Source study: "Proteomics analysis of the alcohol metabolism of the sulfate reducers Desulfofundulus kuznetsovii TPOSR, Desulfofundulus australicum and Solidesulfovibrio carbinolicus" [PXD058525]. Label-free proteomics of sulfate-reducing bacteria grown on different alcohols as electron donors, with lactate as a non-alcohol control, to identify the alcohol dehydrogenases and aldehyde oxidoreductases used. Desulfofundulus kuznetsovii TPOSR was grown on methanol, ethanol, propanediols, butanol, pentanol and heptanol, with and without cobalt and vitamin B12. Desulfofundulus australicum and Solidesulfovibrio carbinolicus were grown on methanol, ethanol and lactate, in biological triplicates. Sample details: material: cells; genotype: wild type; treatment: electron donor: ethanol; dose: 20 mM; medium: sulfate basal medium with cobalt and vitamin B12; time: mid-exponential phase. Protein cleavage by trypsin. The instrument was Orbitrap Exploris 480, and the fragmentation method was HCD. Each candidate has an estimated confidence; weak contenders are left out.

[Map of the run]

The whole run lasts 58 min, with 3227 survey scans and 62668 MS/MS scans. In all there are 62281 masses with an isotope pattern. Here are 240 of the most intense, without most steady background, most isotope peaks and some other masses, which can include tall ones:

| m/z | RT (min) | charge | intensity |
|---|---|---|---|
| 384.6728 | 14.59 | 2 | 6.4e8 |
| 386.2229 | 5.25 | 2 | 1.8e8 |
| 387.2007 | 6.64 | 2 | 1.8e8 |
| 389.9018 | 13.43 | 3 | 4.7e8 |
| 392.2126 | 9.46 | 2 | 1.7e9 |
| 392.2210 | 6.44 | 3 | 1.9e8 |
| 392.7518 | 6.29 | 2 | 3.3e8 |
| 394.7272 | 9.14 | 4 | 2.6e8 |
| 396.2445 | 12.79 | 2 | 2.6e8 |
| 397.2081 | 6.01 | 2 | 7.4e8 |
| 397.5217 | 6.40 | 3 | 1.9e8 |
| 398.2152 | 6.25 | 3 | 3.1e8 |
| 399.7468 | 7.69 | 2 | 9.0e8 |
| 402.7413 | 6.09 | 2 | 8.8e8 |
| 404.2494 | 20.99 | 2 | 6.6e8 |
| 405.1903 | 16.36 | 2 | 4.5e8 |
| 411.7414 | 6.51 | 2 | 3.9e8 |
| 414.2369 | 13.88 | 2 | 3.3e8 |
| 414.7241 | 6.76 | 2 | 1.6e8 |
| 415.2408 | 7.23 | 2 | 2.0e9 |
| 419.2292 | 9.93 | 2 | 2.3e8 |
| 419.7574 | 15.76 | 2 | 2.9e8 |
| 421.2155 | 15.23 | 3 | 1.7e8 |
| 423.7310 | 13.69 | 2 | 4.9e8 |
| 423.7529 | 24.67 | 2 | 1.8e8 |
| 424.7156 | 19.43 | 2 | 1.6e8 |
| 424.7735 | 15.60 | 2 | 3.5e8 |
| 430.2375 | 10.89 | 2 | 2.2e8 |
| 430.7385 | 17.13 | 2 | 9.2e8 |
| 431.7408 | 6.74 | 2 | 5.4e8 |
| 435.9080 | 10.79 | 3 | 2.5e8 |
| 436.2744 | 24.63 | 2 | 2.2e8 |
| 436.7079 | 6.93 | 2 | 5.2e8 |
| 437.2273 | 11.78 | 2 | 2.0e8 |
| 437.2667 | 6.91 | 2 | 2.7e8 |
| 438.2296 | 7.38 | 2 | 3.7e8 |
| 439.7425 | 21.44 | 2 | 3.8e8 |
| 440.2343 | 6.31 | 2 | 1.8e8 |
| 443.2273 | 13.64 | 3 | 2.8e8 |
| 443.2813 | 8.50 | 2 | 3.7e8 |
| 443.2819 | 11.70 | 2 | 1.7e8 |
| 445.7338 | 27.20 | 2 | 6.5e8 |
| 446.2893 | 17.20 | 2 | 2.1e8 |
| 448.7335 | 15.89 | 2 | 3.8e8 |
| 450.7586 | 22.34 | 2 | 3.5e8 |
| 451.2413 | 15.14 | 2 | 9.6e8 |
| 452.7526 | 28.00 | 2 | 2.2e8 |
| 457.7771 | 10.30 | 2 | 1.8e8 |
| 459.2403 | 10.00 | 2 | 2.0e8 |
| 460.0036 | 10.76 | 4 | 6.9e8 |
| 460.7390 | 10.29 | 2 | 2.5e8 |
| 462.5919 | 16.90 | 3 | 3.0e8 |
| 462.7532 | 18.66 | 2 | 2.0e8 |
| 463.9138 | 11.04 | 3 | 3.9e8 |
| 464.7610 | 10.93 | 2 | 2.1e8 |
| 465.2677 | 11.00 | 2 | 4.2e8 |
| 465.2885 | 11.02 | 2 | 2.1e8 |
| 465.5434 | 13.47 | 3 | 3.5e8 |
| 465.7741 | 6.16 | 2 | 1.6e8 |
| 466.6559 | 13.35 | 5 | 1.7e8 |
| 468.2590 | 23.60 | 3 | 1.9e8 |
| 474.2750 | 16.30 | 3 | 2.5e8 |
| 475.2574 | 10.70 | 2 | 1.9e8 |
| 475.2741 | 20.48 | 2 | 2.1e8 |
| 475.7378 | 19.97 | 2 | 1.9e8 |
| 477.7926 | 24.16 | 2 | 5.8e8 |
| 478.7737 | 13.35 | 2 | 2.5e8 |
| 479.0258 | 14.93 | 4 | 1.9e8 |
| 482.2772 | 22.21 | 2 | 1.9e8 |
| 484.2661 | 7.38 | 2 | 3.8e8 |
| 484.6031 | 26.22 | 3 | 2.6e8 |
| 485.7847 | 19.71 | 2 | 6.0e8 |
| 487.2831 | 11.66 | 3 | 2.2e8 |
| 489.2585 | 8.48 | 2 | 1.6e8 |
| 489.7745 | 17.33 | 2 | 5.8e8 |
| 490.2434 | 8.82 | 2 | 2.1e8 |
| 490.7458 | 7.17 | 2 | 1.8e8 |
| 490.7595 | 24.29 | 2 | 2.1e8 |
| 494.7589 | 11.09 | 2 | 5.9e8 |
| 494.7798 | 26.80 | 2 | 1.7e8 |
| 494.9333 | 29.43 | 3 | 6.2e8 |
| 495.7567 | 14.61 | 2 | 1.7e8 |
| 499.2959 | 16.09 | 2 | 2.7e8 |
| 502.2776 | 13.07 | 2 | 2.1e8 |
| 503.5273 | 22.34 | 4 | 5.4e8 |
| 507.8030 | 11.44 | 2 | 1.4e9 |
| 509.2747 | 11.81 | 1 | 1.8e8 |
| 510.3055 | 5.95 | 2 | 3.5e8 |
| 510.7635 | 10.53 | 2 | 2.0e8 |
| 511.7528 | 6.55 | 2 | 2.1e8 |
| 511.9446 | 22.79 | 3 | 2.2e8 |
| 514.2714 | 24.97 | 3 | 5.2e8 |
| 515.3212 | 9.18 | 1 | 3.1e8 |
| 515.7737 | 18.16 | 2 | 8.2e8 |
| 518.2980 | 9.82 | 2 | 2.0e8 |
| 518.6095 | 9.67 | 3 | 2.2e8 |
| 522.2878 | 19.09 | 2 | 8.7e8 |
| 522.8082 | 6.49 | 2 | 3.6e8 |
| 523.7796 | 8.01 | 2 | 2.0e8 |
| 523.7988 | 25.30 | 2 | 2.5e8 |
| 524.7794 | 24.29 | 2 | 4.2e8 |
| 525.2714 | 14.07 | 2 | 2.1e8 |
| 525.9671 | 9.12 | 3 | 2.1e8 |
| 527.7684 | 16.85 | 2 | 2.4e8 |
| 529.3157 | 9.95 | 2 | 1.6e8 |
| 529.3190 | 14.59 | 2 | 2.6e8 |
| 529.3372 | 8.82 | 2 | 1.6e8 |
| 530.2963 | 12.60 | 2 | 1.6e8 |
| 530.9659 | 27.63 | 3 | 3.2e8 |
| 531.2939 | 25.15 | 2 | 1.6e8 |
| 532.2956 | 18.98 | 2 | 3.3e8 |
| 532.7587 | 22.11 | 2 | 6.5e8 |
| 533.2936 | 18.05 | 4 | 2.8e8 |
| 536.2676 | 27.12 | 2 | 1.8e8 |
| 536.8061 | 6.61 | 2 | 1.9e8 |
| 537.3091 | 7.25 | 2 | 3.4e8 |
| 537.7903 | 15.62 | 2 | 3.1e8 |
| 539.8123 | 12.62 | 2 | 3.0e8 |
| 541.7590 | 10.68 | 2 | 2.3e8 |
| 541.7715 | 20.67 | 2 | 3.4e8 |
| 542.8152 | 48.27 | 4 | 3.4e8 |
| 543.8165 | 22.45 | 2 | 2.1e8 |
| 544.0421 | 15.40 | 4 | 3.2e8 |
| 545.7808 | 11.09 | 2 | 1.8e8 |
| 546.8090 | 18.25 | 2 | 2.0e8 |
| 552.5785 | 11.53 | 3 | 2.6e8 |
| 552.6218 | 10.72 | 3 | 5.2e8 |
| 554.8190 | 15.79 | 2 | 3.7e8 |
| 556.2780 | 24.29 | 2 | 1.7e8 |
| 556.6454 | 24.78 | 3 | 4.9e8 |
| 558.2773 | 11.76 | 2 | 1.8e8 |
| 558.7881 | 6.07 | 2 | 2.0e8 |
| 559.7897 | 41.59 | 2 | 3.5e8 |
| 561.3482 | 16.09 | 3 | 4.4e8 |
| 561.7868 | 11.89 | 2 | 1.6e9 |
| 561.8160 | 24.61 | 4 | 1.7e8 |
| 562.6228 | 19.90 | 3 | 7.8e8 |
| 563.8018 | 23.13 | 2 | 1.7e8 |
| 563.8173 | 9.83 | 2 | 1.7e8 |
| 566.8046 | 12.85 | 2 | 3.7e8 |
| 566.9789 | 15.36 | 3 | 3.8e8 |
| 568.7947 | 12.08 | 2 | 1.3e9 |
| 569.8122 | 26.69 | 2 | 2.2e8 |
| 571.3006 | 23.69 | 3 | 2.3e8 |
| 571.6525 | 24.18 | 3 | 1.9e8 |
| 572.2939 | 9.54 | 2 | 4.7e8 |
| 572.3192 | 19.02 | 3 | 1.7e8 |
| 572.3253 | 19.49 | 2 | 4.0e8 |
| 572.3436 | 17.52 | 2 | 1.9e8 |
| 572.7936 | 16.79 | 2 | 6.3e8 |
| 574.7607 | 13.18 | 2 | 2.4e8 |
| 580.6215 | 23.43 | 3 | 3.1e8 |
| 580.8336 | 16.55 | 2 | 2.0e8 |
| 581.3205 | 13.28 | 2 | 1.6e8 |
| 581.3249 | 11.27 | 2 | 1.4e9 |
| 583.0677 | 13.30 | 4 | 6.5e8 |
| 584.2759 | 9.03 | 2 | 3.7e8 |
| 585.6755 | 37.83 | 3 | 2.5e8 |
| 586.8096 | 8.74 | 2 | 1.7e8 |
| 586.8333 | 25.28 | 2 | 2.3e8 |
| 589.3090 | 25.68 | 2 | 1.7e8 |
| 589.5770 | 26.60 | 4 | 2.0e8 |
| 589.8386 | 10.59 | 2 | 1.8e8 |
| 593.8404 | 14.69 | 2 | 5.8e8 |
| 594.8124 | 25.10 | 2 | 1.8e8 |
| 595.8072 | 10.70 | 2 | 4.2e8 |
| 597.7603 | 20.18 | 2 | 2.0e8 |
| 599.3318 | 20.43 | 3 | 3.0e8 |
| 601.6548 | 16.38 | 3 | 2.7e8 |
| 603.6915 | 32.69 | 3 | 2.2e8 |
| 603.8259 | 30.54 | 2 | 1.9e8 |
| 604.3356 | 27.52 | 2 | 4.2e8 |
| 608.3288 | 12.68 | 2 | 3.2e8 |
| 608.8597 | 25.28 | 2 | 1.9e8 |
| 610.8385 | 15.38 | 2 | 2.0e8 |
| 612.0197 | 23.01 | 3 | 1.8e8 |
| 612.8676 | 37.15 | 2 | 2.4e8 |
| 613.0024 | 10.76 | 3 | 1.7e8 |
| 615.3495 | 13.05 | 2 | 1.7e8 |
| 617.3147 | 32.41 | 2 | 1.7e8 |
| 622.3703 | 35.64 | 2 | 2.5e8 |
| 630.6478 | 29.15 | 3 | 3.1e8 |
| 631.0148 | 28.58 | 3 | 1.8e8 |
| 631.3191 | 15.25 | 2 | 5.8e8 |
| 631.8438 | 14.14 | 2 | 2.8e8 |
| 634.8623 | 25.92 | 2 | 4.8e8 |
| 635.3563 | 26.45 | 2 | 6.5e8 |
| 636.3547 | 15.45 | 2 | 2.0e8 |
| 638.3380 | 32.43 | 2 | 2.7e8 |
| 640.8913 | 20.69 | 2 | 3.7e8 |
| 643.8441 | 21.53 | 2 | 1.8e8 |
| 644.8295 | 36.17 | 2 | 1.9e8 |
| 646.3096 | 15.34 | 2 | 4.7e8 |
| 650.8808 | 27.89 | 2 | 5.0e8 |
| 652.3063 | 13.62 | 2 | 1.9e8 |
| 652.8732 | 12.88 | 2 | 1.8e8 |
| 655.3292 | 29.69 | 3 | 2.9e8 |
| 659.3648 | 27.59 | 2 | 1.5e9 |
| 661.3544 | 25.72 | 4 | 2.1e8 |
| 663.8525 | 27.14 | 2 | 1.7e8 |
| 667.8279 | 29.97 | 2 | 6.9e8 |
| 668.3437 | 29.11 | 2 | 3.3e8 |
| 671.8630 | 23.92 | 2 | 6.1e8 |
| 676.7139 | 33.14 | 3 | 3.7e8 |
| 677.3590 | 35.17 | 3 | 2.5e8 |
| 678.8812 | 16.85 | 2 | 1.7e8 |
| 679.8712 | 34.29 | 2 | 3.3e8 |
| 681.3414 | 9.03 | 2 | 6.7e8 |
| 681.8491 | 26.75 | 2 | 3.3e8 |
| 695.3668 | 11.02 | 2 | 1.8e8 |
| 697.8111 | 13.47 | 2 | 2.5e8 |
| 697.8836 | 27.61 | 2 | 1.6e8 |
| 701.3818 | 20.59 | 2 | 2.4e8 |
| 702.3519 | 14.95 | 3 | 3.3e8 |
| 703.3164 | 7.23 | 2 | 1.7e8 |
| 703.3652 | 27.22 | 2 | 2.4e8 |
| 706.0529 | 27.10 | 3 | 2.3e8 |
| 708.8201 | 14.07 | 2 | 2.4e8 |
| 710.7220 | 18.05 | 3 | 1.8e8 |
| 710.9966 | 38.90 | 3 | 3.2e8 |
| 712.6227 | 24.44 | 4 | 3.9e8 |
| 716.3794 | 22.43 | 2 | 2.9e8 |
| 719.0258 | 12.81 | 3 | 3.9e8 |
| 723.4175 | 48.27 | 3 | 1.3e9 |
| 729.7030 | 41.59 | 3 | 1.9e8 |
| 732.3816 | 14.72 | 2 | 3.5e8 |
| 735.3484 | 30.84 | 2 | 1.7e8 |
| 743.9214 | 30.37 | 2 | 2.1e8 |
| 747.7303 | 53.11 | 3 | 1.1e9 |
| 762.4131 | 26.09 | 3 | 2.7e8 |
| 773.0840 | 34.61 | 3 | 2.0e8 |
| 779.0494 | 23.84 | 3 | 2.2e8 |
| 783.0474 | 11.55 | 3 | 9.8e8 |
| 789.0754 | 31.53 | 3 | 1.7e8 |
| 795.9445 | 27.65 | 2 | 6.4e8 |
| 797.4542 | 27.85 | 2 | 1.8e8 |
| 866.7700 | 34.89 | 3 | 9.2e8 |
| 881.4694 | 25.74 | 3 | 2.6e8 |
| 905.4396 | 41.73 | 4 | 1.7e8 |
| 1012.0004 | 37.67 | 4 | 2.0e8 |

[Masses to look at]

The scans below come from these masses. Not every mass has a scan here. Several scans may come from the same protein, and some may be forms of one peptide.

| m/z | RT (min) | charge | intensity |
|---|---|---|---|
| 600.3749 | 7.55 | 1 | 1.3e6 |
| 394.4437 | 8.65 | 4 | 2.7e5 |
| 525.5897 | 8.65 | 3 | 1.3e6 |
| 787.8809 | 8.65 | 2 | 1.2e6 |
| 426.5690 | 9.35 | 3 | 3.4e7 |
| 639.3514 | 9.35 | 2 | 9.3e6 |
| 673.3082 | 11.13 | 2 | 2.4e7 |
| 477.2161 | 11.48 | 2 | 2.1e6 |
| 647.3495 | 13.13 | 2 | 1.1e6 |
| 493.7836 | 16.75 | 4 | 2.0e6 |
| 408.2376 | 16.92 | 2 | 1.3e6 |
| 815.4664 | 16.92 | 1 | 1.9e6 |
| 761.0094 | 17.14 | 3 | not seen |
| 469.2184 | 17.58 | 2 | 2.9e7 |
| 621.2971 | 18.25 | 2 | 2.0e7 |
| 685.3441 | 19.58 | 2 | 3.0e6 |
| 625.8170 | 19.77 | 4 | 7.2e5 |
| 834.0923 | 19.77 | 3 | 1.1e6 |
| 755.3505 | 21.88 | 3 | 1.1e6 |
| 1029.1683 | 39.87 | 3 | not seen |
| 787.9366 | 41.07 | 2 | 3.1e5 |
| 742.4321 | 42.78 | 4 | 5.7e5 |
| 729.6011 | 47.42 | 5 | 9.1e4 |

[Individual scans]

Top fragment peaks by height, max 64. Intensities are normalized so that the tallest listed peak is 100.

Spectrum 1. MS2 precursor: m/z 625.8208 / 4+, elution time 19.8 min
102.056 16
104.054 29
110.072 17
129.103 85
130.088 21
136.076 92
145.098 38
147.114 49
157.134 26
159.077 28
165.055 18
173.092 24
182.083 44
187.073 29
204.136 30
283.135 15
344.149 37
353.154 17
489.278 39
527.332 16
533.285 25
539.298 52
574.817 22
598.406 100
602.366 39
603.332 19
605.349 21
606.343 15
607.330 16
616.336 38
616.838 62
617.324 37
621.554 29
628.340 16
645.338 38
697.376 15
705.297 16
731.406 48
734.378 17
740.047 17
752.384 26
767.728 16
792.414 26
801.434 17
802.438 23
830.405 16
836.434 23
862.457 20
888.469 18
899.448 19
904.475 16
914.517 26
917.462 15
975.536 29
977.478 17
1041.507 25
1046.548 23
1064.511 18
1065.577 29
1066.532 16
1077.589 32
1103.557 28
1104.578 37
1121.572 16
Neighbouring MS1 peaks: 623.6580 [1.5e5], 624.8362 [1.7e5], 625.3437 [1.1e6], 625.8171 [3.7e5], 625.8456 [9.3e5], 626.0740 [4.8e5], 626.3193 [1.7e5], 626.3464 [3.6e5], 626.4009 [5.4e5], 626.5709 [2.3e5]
Explained peaks: 136.076 is immonium Y, 182.083 is y1+, 344.149 is b6-H2O++, 621.554 is parent-NH3++++, 792.414 is y13++, 533.285 is int(NYRV), 1041.507 is y8+, 899.448 is b8-H2O+, 740.047 is b19+++, 110.072 is immonium H, 353.154 is b6++, 102.056 is a1+, 830.405 is y6+, 705.297 is b6+, 283.135 is y2+, 917.462 is b8+
Proposed sequence: ESHVHDVIITKEAPNYRVETY (confidence 90%)

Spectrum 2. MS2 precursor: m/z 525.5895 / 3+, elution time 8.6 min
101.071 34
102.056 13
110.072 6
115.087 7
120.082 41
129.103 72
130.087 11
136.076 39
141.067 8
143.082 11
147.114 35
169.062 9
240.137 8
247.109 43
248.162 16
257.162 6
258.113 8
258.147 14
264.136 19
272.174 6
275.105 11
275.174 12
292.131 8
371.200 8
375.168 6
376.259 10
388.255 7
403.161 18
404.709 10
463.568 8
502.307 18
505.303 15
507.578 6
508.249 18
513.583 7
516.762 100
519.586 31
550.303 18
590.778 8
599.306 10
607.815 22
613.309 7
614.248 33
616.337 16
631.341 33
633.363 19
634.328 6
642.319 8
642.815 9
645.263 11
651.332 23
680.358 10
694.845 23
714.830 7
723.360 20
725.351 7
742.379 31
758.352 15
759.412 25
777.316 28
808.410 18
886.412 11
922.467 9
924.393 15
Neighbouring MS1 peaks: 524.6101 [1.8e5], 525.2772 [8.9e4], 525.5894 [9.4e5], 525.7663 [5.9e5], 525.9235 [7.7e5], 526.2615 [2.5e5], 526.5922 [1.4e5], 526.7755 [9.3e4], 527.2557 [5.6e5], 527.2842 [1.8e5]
Explained peaks: 129.103 is y1-H2O+, 120.082 is immonium F, 136.076 is immonium Y, 147.114 is y1+, 101.071 is immonium Q, 614.248 is b6-H2O+, 519.586 is parent-H2O+++, 777.316 is b7-H2O+, 694.845 is y11++, 651.332 is y10++, 607.815 is y9++, 723.360 is y12++, 633.363 is y5+, 550.303 is y8++, 248.162 is y2+, 616.337 is y5-NH3+, 924.393 is b8-H2O+, 505.303 is y4+, 258.147 is int(EK), 102.056 is a1+, 130.087 is y1-NH3+, 599.306 is y9-NH3++, 376.259 is y3+, 642.815 is y10-NH3++, 169.062 is b2-H2O+, 463.568 is y11+++, 642.319 is y10-H2O++, 240.137 is int(EK-H2O), 258.113 is int(QE), 714.830 is b12++
Proposed sequence: EGSSDRYFQEKTK (confidence 99%)

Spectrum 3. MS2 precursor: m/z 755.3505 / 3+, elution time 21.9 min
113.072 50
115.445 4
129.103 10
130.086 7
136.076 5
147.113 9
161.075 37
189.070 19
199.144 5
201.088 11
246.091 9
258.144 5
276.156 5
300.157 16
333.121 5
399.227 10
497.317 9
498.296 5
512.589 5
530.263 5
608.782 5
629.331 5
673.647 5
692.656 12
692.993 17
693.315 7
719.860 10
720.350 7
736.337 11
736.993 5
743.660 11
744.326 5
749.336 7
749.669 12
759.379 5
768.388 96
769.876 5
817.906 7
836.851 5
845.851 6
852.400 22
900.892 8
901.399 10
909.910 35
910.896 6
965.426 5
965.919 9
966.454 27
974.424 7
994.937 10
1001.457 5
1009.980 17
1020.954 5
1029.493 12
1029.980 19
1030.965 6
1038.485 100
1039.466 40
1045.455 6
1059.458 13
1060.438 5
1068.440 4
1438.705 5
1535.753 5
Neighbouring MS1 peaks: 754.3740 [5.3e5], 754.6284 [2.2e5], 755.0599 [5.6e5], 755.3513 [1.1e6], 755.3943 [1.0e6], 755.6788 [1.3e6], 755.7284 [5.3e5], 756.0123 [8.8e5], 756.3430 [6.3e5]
Explained peaks: 1038.485 is y18++, 161.075 is a2+, 909.910 is y15++, 966.454 is y16++, 852.400 is y14++, 1029.980 is y18-NH3++, 189.070 is b2+, 1009.980 is y17++, 692.993 is y18+++ M+1, 1059.458 is b19++, 692.656 is y18+++, 749.669 is parent-NH3+++, 736.337 is y19+++, 129.103 is y1-H2O+, 901.399 is b9-H2O+, 994.937 is b18++, 147.113 is y1+, 246.091 is b3+, 900.892 is y15-H2O++, 749.336 is parent-H2O+++, 130.086 is y1-NH3+, 276.156 is y2+, 673.647 is y17+++, 608.782 is y10++, 333.121 is b4+, 136.076 is immonium Y, 258.144 is y2-H2O+, 1001.457 is y17-NH3++
Proposed sequence: GMGSIDAMREGSSDRYFQEK (confidence 90%)
Probable co-eluting peptide: AEVVVMVPPGADAHTYEPKPR (3+, m/z 755.06): 201.088 is b2+, 300.157 is b3+, 399.227 is b4+, 497.317 is y4+, 498.296 is b5+, 629.331 is b6+, 1438.705 is y13+

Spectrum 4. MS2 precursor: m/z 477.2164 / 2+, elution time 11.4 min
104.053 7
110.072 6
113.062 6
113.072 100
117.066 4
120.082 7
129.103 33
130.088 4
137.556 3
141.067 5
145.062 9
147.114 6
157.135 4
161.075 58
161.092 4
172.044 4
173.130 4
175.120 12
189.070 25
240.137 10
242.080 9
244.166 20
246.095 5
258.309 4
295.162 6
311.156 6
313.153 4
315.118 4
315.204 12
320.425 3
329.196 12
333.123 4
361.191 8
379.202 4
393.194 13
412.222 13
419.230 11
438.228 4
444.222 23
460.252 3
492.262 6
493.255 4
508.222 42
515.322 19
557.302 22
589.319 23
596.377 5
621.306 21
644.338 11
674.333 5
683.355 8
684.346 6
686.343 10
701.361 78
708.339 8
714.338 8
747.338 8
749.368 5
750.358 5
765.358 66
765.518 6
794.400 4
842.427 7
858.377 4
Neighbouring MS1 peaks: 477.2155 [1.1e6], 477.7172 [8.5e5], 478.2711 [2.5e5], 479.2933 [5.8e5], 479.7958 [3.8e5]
Compared with scan 3, the neutral mass is about 1310.61 Da lighter. Recurring here: scan 3's b2+, b3+ and b4+. Moved by the same mass, divided by the ion's charge: scan 3's y16++ to 311.156 (y5++ here).
Explained peaks: 701.361 is y7-CH4SO+, 765.358 is y7+, 161.075 is a2+, 508.222 is y4+, 189.070 is b2+, 444.222 is y4-CH4SO+, 621.306 is y5+, 393.194 is y3+, 329.196 is y3-CH4SO+, 175.120 is y1+, 644.338 is y6-CH4SO+, 708.339 is y6+, 104.053 is immonium M, 311.156 is y5++, 246.095 is b3+, 315.118 is b4-H2O+, 333.123 is b4+
Proposed sequence: GMGSIDAM(ox)R (confidence 99%)

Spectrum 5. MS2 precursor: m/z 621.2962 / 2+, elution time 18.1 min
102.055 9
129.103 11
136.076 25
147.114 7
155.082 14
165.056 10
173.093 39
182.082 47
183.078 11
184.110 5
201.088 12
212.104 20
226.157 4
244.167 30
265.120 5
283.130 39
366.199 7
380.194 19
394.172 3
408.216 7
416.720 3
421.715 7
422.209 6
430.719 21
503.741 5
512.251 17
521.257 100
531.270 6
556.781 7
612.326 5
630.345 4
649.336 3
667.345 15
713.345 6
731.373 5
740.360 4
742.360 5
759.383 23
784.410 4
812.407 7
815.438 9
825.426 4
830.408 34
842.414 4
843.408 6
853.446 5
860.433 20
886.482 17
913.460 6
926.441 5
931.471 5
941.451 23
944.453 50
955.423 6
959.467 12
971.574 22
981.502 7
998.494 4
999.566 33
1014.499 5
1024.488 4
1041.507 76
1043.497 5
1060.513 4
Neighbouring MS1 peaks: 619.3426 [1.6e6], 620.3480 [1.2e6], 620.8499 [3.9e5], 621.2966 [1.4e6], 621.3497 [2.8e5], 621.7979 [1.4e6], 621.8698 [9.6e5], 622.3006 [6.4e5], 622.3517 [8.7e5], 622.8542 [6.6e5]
Relative to scan 1, the neutral mass is about 1258.68 Da lighter. Recurring here: that scan's y1+, y2+ and y8+.
Explained peaks: 521.257 is y8++, 1041.507 is y8+, 944.453 is y7+, 182.082 is y1+, 173.093 is a2+, 283.130 is y2+, 136.076 is immonium Y, 759.383 is int(PNYRVE), 941.451 is b8-H2O+, 212.104 is int(PN), 512.251 is y8-H2O++, 667.345 is y5+, 959.467 is b8+, 201.088 is b2+, 183.078 is b2-H2O+, 102.055 is a1+, 556.781 is y9++, 812.407 is b7-H2O+, 531.270 is int(PNYR), 713.345 is b6-H2O+, 184.110 is int(PN-CO), 926.441 is y7-H2O+, 265.120 is y2-H2O+, 931.471 is a8+, 1024.488 is y8-NH3+, 1060.513 is b9+, 649.336 is y5-H2O+, 394.172 is b4-H2O+
Proposed sequence: EAPNYRVETY (confidence 99%)

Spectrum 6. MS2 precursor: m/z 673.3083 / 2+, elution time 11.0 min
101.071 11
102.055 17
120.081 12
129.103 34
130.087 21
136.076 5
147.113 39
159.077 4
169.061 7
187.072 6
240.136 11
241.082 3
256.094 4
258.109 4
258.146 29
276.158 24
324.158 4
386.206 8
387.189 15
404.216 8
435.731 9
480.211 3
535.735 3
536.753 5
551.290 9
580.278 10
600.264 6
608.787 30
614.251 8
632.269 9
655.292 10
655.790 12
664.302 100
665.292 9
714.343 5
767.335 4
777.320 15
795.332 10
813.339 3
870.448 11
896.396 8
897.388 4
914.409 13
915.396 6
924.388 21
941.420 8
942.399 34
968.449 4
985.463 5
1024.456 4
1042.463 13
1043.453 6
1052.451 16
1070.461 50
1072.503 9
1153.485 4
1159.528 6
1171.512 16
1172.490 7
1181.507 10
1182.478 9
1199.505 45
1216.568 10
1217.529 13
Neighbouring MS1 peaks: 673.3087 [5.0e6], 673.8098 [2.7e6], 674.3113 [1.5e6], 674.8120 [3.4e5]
Against scan 2, the neutral mass is about 229.14 Da lighter. Recurring here: that scan's y1+. Moved by the same mass, divided by the ion's charge: that scan's b12++ to 600.264 (b10++ here), y4+ to 276.158 (y2+ here), y5+ to 404.216 (y3+ here), y8++ to 435.731 (y6++ here), y10++ to 536.753 (y8++ here).
Explained peaks: 664.302 is parent-H2O++, 1070.461 is b9+, 1199.505 is b10+, 147.113 is y1+, 129.103 is y1-H2O+, 942.399 is b8+, 608.787 is y10++, 258.146 is y2-H2O+, 276.158 is y2+, 924.388 is b8-H2O+, 130.087 is y1-NH3+, 102.055 is a1+, 1171.512 is a10+, 1052.451 is b9-H2O+, 387.189 is y3-NH3+, 777.320 is b7-H2O+, 1042.463 is a9+, 914.409 is a8+, 120.081 is immonium F, 101.071 is immonium Q, 870.448 is y6+, 580.278 is y9++, 1216.568 is y10+, 795.332 is b7+, 1181.507 is b10-H2O+, 551.290 is y4+, 1072.503 is y8+, 1182.478 is b10-NH3+, 435.731 is y6++, 632.269 is b6+, 386.206 is y3-H2O+, 614.251 is b6-H2O+, 404.216 is y3+, 169.061 is b2-H2O+, 187.072 is b2+, 600.264 is b10++, 536.753 is y8++, 136.076 is immonium Y, 714.343 is y5+, 258.109 is int(QE), 968.449 is y7-NH3+, 256.094 is b3-H2O+, 159.077 is a2+, 767.335 is a7+, 535.735 is b9++
Proposed sequence: EGSSDRYFQEK (confidence 99%)

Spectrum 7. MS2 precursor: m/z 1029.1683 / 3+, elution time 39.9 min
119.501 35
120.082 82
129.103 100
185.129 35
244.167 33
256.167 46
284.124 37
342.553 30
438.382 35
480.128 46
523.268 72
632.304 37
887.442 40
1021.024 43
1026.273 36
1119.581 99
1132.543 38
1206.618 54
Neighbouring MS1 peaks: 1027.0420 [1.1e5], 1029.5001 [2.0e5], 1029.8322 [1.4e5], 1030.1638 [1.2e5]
Explained peaks: 1119.581 is y10+, 120.082 is immonium F, 523.268 is y4+, 1206.618 is y11+, 256.167 is b3+, 887.442 is b10+, 284.124 is int(PGE), 185.129 is b2+
Proposed sequence: AIAAGGDTVMMGGLFAGTEESPGETVLYQGR (confidence 60%)

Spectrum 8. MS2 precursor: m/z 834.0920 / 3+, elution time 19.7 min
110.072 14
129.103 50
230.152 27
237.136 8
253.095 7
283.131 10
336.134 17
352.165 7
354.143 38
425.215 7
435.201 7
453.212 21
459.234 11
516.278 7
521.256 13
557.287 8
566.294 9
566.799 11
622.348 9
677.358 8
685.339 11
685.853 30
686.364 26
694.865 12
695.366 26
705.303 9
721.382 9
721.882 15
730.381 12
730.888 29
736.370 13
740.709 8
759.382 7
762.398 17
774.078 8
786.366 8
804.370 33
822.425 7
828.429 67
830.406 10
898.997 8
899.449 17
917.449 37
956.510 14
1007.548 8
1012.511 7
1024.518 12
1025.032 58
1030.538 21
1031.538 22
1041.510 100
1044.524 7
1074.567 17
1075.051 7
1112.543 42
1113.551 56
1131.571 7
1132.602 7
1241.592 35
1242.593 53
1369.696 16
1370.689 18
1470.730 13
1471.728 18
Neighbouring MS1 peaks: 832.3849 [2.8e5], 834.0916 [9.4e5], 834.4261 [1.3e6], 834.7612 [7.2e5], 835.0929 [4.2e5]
Same neutral mass as scan 1, at another charge and at about the same time. The peaks in common include that scan's b6+, b8+, y2+, y6+ and y8+.
Explained peaks: 1041.510 is y8+, 828.429 is parent-NH3+++, 1113.551 is b10-H2O+, 1242.593 is y10+ M+1, 1112.543 is y9+, 354.143 is b3+, 917.449 is b8+, 1241.592 is y10+, 804.370 is b7+, 685.853 is b12-H2O++, 230.152 is int(TK), 686.364 is b12-NH3++, 1031.538 is b9+ M+1, 1030.538 is b9+, 453.212 is b4+, 1370.689 is b12-H2O+, 1471.728 is y12+ M+1, 336.134 is b3-H2O+, 899.449 is b8-H2O+, 1369.696 is y11+, 721.882 is b13-NH3++, 110.072 is immonium H, 1470.730 is y12+, 521.256 is y8++, 1024.518 is y17++, 694.865 is b12++, 730.381 is b13++, 459.234 is b8++, 685.339 is y11++, 566.799 is b10++ M+1, 283.131 is y2+, 830.406 is y6+, 566.294 is b10++, 721.382 is b13-H2O++, 705.303 is b6+, 786.366 is b7-H2O+, 557.287 is b10-H2O++, 237.136 is int(HV), 435.201 is b4-H2O+, 253.095 is int(HD), 352.165 is int(VHD), 1131.571 is b10+, 759.382 is int(PNYRVE), 425.215 is a4+, 1012.511 is b9-H2O+
Proposed sequence: ESHVHDVIITKEAPNYRVETY (confidence 99%)

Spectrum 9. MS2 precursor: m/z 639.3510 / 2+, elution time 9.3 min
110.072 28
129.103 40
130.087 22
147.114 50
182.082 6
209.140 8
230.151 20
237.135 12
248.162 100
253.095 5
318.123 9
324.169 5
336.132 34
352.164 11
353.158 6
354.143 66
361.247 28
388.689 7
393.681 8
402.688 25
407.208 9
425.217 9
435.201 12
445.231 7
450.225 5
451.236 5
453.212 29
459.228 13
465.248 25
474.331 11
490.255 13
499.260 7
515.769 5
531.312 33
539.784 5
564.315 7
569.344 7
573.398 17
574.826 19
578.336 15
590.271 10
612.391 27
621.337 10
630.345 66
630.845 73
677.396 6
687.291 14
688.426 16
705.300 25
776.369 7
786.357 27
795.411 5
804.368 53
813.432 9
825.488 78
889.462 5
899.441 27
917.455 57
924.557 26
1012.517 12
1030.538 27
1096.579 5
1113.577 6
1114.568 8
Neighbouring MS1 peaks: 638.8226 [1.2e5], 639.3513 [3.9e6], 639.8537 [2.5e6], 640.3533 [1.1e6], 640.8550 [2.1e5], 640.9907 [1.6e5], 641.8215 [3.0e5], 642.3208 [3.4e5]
Against scan 8, this peptide measures about 1222.57 Da lighter. The peaks in common include that scan's b3+, b4+, b6+, b7+, b8+, b8++ and b9+. Shifted by that mass: scan 8's y12+ to 248.162 (y2+ here).
Explained peaks: 248.162 is y2+, 825.488 is y7+, 630.845 is parent-H2O++ M+1, 630.345 is parent-H2O++, 354.143 is b3+, 917.455 is b8+, 804.368 is b7+, 147.114 is y1+, 129.103 is y1-H2O+, 336.132 is b3-H2O+, 531.312 is y9++, 453.212 is b4+, 110.072 is immonium H, 361.247 is y3+, 786.357 is b7-H2O+, 1030.538 is b9+, 899.441 is b8-H2O+, 924.557 is y8+, 465.248 is int(HDVI), 705.300 is b6+, 402.688 is b7++, 130.087 is y1-NH3+, 230.151 is y2-H2O+, 574.826 is y10++, 573.398 is y5+, 688.426 is y6+, 687.291 is b6-H2O+, 459.228 is b8++, 237.135 is int(HV), 435.201 is b4-H2O+, 352.164 is int(VHD), 474.331 is y4+, 590.271 is b5+, 425.217 is a4+, 393.681 is b7-H2O++, 209.140 is int(HV-CO), 776.369 is a7+, 1113.577 is b10-H2O+, 253.095 is int(HD), 324.169 is int(SHV), 515.769 is b9++, 450.225 is b8-H2O++, 889.462 is a8+, 451.236 is int(VHDV)
Proposed sequence: ESHVHDVIITK (confidence 99%)

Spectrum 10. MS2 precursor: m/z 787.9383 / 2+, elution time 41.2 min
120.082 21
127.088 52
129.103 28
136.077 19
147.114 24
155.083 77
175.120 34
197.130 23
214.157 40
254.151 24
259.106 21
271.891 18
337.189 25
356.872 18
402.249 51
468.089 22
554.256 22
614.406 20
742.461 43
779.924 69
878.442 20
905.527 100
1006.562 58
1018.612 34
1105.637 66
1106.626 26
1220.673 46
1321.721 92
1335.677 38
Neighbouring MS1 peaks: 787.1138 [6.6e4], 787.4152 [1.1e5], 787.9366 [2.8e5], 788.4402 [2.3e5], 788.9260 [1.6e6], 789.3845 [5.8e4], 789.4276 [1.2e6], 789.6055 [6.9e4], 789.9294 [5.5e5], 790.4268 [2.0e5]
Explained peaks: 905.527 is y8+, 1321.721 is y12+, 155.083 is b2+, 1105.637 is y10+, 127.088 is a2+, 402.249 is y4+, 1220.673 is y11+, 742.461 is y7+, 175.120 is y1+, 1018.612 is y9+, 337.189 is b4-H2O+, 254.151 is b3+, 197.130 is int(PV), 614.406 is y6+, 136.077 is immonium Y
Proposed sequence: GPVTDSIYQLVGGLR (confidence 99%)

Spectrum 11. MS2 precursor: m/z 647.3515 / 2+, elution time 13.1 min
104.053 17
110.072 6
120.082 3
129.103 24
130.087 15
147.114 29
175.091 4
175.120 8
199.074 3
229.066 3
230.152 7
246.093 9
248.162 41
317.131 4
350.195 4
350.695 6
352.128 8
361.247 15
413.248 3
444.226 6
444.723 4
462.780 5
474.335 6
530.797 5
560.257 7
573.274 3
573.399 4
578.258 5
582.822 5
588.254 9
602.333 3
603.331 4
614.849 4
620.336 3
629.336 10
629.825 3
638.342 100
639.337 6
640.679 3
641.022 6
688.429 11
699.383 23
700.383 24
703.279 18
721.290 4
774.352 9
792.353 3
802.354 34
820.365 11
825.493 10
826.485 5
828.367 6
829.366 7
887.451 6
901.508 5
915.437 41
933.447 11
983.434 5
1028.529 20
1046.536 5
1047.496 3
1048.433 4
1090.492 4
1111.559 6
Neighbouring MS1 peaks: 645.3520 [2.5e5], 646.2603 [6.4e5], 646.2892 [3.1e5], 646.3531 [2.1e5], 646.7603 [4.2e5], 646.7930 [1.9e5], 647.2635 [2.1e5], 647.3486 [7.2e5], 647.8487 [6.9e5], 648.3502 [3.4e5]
Against scan 9, this peptide measures about 16.00 Da heavier. Recurring here: scan 9's y1+, y2+, y3+, y4+, y5+, y6+ and y7+. Moved by the same mass, divided by the ion's charge: scan 9's b6+ to 721.290, b7+ to 820.365, b8+ to 933.447, b9+ to 1046.536, y10++ to 582.822.
Explained peaks: 638.342 is parent-H2O++, 248.162 is y2+, 915.437 is b8-H2O+, 802.354 is b7-H2O+, 147.114 is y1+, 129.103 is y1-H2O+, 1028.529 is b9-H2O+, 703.279 is b6-H2O+, 130.087 is y1-NH3+, 361.247 is y3+, 688.429 is y6+, 820.365 is b7+, 933.447 is b8+, 825.493 is y7+, 588.254 is b5-H2O+, 352.128 is b3-H2O+, 230.152 is y2-H2O+, 474.335 is y4+, 110.072 is immonium H, 530.797 is y9-NH3++, 462.780 is y8++, 582.822 is y10++, 1046.536 is b9+, 721.290 is b6+, 573.399 is y5+, 413.248 is y7++, 199.074 is b2-H2O+
Proposed sequence: ESH(ox)VHDVIITK (confidence 75%)

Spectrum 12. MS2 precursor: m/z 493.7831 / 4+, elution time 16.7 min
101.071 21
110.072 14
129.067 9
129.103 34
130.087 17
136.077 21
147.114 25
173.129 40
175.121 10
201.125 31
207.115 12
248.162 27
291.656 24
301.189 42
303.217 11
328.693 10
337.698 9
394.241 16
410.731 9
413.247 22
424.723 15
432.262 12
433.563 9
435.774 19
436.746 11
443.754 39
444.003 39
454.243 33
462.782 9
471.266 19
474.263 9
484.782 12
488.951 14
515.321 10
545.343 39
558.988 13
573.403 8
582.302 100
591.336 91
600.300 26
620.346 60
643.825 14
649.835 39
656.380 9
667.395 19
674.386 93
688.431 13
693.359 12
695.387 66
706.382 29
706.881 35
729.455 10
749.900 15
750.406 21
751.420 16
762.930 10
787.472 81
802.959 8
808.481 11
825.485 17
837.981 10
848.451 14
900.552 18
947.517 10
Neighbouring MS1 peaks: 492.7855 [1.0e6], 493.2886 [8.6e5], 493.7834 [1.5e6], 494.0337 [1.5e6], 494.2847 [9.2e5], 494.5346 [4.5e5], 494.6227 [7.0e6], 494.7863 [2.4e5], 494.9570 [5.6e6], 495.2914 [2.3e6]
Compared with scan 9, the neutral mass is about 694.42 Da heavier. The peaks in common include scan 9's y1+, y2+, y5+, y6+ and y7+. Moved by the same mass, divided by the ion's charge: that scan's b7++ to 749.900 (b14++ here).
Explained peaks: 591.336 is y16+++, 620.346 is y17+++, 173.129 is a2+, 444.003 is y16++++ M+1, 443.754 is y16++++, 129.103 is y1-H2O+, 201.125 is b2+, 248.162 is y2+, 147.114 is y1+, 413.247 is y7++, 750.406 is b14++ M+1, 130.087 is y1-NH3+, 825.485 is y7+, 749.900 is b14++, 110.072 is immonium H, 688.431 is y6+, 558.988 is y15+++, 837.981 is y15++, 462.782 is y8++, 573.403 is y5+
Proposed sequence: ISPAGLRESHVHDVIITK (confidence 99%)
Probable co-eluting peptide: RAPEQIIELEKR (3+, m/z 494.62): 175.121 is y1+, 303.217 is y2+, 432.262 is y3+, 454.243 is b4+, 545.343 is y4+, 582.302 is b5+, 674.386 is y5+, 695.387 is b6+, 787.472 is y6+, 900.552 is y7+

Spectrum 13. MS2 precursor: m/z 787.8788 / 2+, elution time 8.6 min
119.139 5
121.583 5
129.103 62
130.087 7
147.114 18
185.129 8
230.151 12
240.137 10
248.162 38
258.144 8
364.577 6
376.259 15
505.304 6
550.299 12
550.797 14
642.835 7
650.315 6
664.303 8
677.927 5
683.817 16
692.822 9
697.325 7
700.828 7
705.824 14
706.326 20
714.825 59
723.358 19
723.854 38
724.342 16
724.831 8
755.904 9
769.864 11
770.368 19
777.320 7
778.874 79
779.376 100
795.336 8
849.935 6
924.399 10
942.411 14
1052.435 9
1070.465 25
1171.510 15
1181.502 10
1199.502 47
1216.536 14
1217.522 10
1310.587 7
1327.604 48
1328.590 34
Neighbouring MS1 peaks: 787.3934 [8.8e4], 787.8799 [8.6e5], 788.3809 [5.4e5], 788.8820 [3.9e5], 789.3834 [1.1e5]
The same neutral mass as scan 2, in a different charge state and at about the same time. The peaks in common include scan 2's b12++, y1+, y2+, y3+, y4+, y8++ and y12++.
Explained peaks: 779.376 is parent-NH3++, 778.874 is parent-H2O++, 129.103 is y1-H2O+, 714.825 is b12++, 1327.604 is b11+, 1199.502 is b10+, 248.162 is y2+, 1070.465 is b9+, 706.326 is b12-NH3++, 723.358 is y12++, 147.114 is y1+, 1171.510 is a10+, 376.259 is y3+, 942.411 is b8+, 705.824 is b12-H2O++, 550.797 is y8++ M+1, 550.299 is y8++, 230.151 is y2-H2O+, 924.399 is b8-H2O+, 1181.502 is b10-H2O+, 1052.435 is b9-H2O+, 664.303 is b11++, 795.336 is b7+, 130.087 is y1-NH3+, 777.320 is b7-H2O+, 1310.587 is b11-NH3+, 505.304 is y4+
Proposed sequence: EGSSDRYFQEKTK (confidence 99%)

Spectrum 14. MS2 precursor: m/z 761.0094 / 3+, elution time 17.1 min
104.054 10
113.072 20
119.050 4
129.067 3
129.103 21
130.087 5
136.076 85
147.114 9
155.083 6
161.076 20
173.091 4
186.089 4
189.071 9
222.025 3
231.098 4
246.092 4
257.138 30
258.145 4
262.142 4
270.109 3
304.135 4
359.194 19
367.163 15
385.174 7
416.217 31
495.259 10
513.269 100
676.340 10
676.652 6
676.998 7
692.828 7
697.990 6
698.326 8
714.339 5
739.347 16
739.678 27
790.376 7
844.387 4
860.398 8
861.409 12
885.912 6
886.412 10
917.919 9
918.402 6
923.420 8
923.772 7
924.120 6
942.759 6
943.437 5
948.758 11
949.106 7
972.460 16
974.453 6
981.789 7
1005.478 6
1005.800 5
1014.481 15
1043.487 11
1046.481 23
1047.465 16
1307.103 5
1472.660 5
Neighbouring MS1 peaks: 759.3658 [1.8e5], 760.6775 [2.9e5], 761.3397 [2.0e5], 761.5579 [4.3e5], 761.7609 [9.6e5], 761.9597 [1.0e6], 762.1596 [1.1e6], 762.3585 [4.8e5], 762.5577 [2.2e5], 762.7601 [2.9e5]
Explained peaks: 136.076 is immonium Y, 739.678 is parent-CH4SO+++ M+1, 1046.481 is y18++, 129.103 is y1-H2O+, 161.076 is a2+, 739.347 is parent-CH4SO+++, 1014.481 is y18-CH4SO++, 104.054 is immonium M, 886.412 is y15-CH4SO++ M+1, 147.114 is y1+, 189.071 is b2+, 917.919 is y15++, 698.326 is y18+++ M+1, 860.398 is y14++, 974.453 is y16++, 697.990 is y18+++, 885.912 is y15-CH4SO++, 130.087 is y1-NH3+, 258.145 is y2-H2O+, 246.092 is b3+
Proposed sequence: GMGSIDAM(ox)REGSSDRYFQEK as its M+1 isotope (confidence 90%)

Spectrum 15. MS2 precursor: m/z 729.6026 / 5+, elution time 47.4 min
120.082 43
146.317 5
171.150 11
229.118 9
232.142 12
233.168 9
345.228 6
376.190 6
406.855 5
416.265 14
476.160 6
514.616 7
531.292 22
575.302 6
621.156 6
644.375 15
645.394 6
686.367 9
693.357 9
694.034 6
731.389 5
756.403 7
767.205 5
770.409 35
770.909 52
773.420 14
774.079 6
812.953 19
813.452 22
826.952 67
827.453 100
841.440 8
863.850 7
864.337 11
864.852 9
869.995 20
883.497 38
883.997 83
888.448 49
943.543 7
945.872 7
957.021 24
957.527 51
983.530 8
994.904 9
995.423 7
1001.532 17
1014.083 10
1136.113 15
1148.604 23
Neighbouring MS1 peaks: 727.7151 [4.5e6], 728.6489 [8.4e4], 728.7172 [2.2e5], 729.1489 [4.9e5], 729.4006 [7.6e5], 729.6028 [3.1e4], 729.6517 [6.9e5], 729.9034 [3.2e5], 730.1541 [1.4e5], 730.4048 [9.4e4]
Explained peaks: no ion series assigned
Proposed sequence: unknown
Some peaks fit a peptide that may have been co-isolated: VRDLFEQARGQAPAIIFIDELDALGR (4+, m/z 729.15): 232.142 is y2+, 416.265 is y4+, 531.292 is y5+, 644.375 is y6+, 773.420 is y7+, 888.448 is y8+, 1001.532 is y9+

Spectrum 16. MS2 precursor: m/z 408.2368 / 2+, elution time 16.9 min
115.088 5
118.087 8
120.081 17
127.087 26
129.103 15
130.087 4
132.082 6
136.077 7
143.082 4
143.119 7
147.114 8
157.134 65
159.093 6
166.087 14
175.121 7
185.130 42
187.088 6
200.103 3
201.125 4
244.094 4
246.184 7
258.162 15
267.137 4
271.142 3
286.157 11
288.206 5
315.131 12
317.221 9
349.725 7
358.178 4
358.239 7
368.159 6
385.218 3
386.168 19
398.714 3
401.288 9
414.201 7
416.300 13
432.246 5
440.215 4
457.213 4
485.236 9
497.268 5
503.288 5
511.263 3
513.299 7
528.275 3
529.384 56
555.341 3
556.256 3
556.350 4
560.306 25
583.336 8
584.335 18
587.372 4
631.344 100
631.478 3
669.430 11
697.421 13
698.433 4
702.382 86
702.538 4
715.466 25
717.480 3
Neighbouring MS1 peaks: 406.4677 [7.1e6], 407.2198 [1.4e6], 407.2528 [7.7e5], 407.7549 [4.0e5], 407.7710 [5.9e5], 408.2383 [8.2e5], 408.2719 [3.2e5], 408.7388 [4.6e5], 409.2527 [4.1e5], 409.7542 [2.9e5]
Explained peaks: 631.344 is y7+, 702.382 is y8+, 157.134 is a2+, 185.130 is b2+, 560.306 is y6+, 129.103 is y1-H2O+, 315.131 is int(AGAD), 317.221 is y3+, 147.114 is y1+, 246.184 is y2+, 115.088 is int(AA-CO), 432.246 is y4+, 503.288 is y5+, 130.087 is y1-NH3+, 244.094 is int(GAD), 143.082 is int(AA), 271.142 is int(AAGA), 200.103 is int(AAG)
Proposed sequence: IAAGADAVK (confidence 99%)

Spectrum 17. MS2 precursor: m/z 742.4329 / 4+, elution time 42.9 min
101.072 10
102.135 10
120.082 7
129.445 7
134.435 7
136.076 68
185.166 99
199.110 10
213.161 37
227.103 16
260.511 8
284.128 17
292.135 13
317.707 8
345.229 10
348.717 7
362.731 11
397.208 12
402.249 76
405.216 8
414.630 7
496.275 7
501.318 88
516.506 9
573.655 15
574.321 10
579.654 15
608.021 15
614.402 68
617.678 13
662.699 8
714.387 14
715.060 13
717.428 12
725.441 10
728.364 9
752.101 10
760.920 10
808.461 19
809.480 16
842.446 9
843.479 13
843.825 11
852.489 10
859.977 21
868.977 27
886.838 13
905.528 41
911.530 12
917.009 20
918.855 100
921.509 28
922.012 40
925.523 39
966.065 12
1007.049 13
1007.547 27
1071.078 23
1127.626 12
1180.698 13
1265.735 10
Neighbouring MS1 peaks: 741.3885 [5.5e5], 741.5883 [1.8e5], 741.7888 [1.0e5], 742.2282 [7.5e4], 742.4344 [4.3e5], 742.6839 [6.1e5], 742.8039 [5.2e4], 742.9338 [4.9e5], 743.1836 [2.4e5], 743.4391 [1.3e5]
Compared with scan 10, this peptide measures about 1391.84 Da heavier. Recurring here: scan 10's y4+, y6+ and y8+.
Explained peaks: 918.855 is y26+++, 185.166 is a2+, 501.318 is y5+, 402.249 is y4+, 136.076 is immonium Y, 614.402 is y6+, 905.528 is y8+, 925.523 is y17++, 213.161 is b2+, 917.009 is y17-NH3++, 284.128 is int(PEG), 227.103 is int(PE), 397.208 is int(PEGI), 199.110 is int(PE-CO), 725.441 is b14++, 101.072 is immonium Q, 345.229 is y3+, 405.216 is int(IYQ), 496.275 is b5+, 120.082 is immonium F
Proposed sequence: LVPEGIVGRVPFKGPVTDSIYQLVGGLR (confidence 90%)

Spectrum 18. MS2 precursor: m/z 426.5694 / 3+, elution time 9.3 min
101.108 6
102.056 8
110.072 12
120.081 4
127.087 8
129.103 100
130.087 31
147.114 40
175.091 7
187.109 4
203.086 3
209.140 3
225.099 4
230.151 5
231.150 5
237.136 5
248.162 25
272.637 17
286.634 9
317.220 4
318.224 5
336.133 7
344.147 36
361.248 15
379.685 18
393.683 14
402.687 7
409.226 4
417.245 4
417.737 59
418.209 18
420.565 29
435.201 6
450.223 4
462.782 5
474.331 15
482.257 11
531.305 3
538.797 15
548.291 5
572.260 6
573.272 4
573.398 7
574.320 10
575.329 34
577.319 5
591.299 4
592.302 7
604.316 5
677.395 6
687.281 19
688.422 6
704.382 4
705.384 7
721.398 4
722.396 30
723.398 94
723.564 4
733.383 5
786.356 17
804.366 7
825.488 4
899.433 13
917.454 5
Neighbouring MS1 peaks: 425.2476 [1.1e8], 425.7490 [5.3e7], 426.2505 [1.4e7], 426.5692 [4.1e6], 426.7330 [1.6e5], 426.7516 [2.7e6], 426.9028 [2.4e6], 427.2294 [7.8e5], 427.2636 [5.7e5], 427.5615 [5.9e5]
Same neutral mass as scan 9, in a different charge state and at about the same time. Shared peaks include that scan's y1+, y2+, y3+, y4+, y5+, y6+, y7+ and y9++.
Explained peaks: 129.103 is y1-H2O+, 147.114 is y1+, 344.147 is b6-H2O++, 130.087 is y1-NH3+, 420.565 is parent-H2O+++, 248.162 is y2+, 687.281 is b6-H2O+, 786.356 is b7-H2O+, 474.331 is y4+, 361.248 is y3+, 393.683 is b7-H2O++, 899.433 is b8-H2O+, 110.072 is immonium H, 286.634 is b5-H2O++, 102.056 is a1+, 402.687 is b7++, 804.366 is b7+, 336.133 is b3-H2O+, 573.398 is y5+, 101.108 is immonium K, 688.422 is y6+, 435.201 is b4-H2O+, 572.260 is b5-H2O+, 917.454 is b8+, 237.136 is int(HV), 462.782 is y8++, 230.151 is y2-H2O+, 450.223 is b8-H2O++, 225.099 is int(SH), 825.488 is y7+, 531.305 is y9++, 209.140 is int(HV-CO)
Proposed sequence: ESHVHDVIITK (confidence 99%)

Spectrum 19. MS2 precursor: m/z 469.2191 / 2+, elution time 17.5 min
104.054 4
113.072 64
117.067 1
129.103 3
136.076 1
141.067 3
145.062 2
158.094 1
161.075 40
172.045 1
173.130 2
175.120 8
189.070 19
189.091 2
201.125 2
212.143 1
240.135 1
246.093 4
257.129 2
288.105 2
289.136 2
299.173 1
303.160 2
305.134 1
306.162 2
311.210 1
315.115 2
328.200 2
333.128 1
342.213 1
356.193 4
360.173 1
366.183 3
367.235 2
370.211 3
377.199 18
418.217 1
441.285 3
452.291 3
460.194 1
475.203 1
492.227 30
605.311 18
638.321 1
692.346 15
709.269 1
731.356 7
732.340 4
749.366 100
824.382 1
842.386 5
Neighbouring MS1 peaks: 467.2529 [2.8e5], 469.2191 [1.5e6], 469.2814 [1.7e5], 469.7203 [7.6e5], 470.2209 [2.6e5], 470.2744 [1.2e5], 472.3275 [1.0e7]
Compared with scan 4, the neutral mass is about 15.99 Da lighter. The peaks in common include that scan's b2+, b3+, b4+ and y1+. Shifted by that mass, divided by the ion's charge: scan 4's y3+ to 377.199, y4+ to 492.227, y5+ to 605.311, y5++ to 303.160, y6+ to 692.346.
Explained peaks: 749.366 is y7+, 161.075 is a2+, 492.227 is y4+, 189.070 is b2+, 377.199 is y3+, 605.311 is y5+, 692.346 is y6+, 175.120 is y1+, 731.356 is y7-H2O+, 104.054 is immonium M, 246.093 is b3+, 732.340 is y7-NH3+, 366.183 is y7-H2O++, 315.115 is b4-H2O+, 145.062 is int(GS), 303.160 is y5++, 306.162 is y2+, 173.130 is int(SI-CO), 289.136 is y2-NH3+, 201.125 is int(SI), 475.203 is y4-NH3+, 333.128 is b4+, 117.067 is int(GS-CO), 360.173 is y3-NH3+, 158.094 is y1-NH3+
Proposed sequence: GMGSIDAMR (confidence 99%)

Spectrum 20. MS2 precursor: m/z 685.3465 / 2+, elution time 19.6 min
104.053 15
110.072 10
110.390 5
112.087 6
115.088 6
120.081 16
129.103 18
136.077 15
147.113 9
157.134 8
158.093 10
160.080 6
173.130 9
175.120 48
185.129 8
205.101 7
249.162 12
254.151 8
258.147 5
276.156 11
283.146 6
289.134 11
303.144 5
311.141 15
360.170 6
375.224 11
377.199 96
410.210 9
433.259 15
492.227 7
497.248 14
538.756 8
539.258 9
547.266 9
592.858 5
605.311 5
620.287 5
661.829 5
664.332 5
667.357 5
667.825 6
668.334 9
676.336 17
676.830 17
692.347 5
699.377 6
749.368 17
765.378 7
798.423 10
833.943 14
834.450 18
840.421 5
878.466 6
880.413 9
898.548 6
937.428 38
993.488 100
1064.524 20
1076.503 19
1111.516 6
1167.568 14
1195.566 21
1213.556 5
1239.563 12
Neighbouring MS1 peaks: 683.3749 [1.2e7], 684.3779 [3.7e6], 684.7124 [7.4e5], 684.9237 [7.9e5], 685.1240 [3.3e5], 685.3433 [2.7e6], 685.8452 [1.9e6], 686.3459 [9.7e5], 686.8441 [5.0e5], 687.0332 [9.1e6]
Relative to scan 19, this peptide measures about 432.25 Da heavier. Recurring here: that scan's y1+, y3+, y4+, y5+, y6+ and y7+. Shifted by that mass: scan 19's b4+ to 765.378 (b7+ here).
Explained peaks: 993.488 is b9+, 377.199 is y3+, 175.120 is y1+, 937.428 is y9+, 1195.566 is b11+, 1064.524 is b10+, 1076.503 is y10-NH3+, 676.336 is parent-H2O++, 676.830 is parent-NH3++, 749.368 is y7+, 433.259 is b3+, 136.077 is immonium Y, 104.053 is immonium M, 1167.568 is a11+, 497.248 is b9++, 249.162 is a2+, 1239.563 is y11-NH3+, 289.134 is y2-NH3+, 158.093 is y1-NH3+, 539.258 is y10-NH3++ M+1, 547.266 is y10++, 880.413 is y8+, 538.756 is y10-NH3++, 765.378 is b7+, 492.227 is y4+, 112.087 is immonium R-NH3, 360.170 is y3-NH3+, 878.466 is b8+, 692.347 is y6+, 258.147 is int(GSI), 605.311 is y5+, 620.287 is y11-NH3++
Proposed sequence: IYRGMGSIDAMR (confidence 99%)

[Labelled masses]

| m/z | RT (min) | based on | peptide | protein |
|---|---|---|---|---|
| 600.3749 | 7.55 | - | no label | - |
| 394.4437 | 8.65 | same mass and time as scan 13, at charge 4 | EGSSDRYFQEKTK | guaB |
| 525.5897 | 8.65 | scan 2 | EGSSDRYFQEKTK | guaB |
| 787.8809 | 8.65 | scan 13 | EGSSDRYFQEKTK | guaB |
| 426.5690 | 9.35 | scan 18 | ESHVHDVIITK | guaB |
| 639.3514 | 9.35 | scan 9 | ESHVHDVIITK | guaB |
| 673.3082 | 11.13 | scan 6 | EGSSDRYFQEK | guaB |
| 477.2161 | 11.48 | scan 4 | GMGSIDAM(ox)R | guaB |
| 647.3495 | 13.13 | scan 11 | ESH(ox)VHDVIITK (uncertain) | guaB, if the peptide is right |
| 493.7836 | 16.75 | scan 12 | ISPAGLRESHVHDVIITK | guaB |
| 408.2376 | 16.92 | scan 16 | IAAGADAVK | guaB |
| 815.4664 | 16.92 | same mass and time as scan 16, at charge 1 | IAAGADAVK | guaB |
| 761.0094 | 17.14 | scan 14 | GMGSIDAM(ox)REGSSDRYFQEK as its M+1 isotope | guaB |
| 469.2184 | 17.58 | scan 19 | GMGSIDAMR | guaB |
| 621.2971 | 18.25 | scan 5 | EAPNYRVETY | guaB |
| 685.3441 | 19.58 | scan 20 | IYRGMGSIDAMR | guaB |
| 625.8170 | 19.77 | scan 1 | ESHVHDVIITKEAPNYRVETY | guaB |
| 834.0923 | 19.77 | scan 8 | ESHVHDVIITKEAPNYRVETY | guaB |
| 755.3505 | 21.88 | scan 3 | GMGSIDAMREGSSDRYFQEK | guaB |
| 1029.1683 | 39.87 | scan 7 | AIAAGGDTVMMGGLFAGTEESPGETVLYQGR (uncertain) | guaB, if the peptide is right |
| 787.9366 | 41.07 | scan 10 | GPVTDSIYQLVGGLR | guaB |
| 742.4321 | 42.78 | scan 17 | LVPEGIVGRVPFKGPVTDSIYQLVGGLR | guaB |
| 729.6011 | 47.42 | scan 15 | no label | - |

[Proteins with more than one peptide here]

- Scans 1, 2, 3, 4, 5, 6, 8, 9, 10, 12, 13, 14, 16, 17, 18, 19 and 20: 12 peptides of Inosine-5'-monophosphate dehydrogenase (guaB, A0A4P6HQZ5, Solidesulfovibrio carbinolicus). These scans cover residues 286-294, 382-406, 408-435 and 458-485 of its 485 residues. Scans 7 and 11 may belong here too.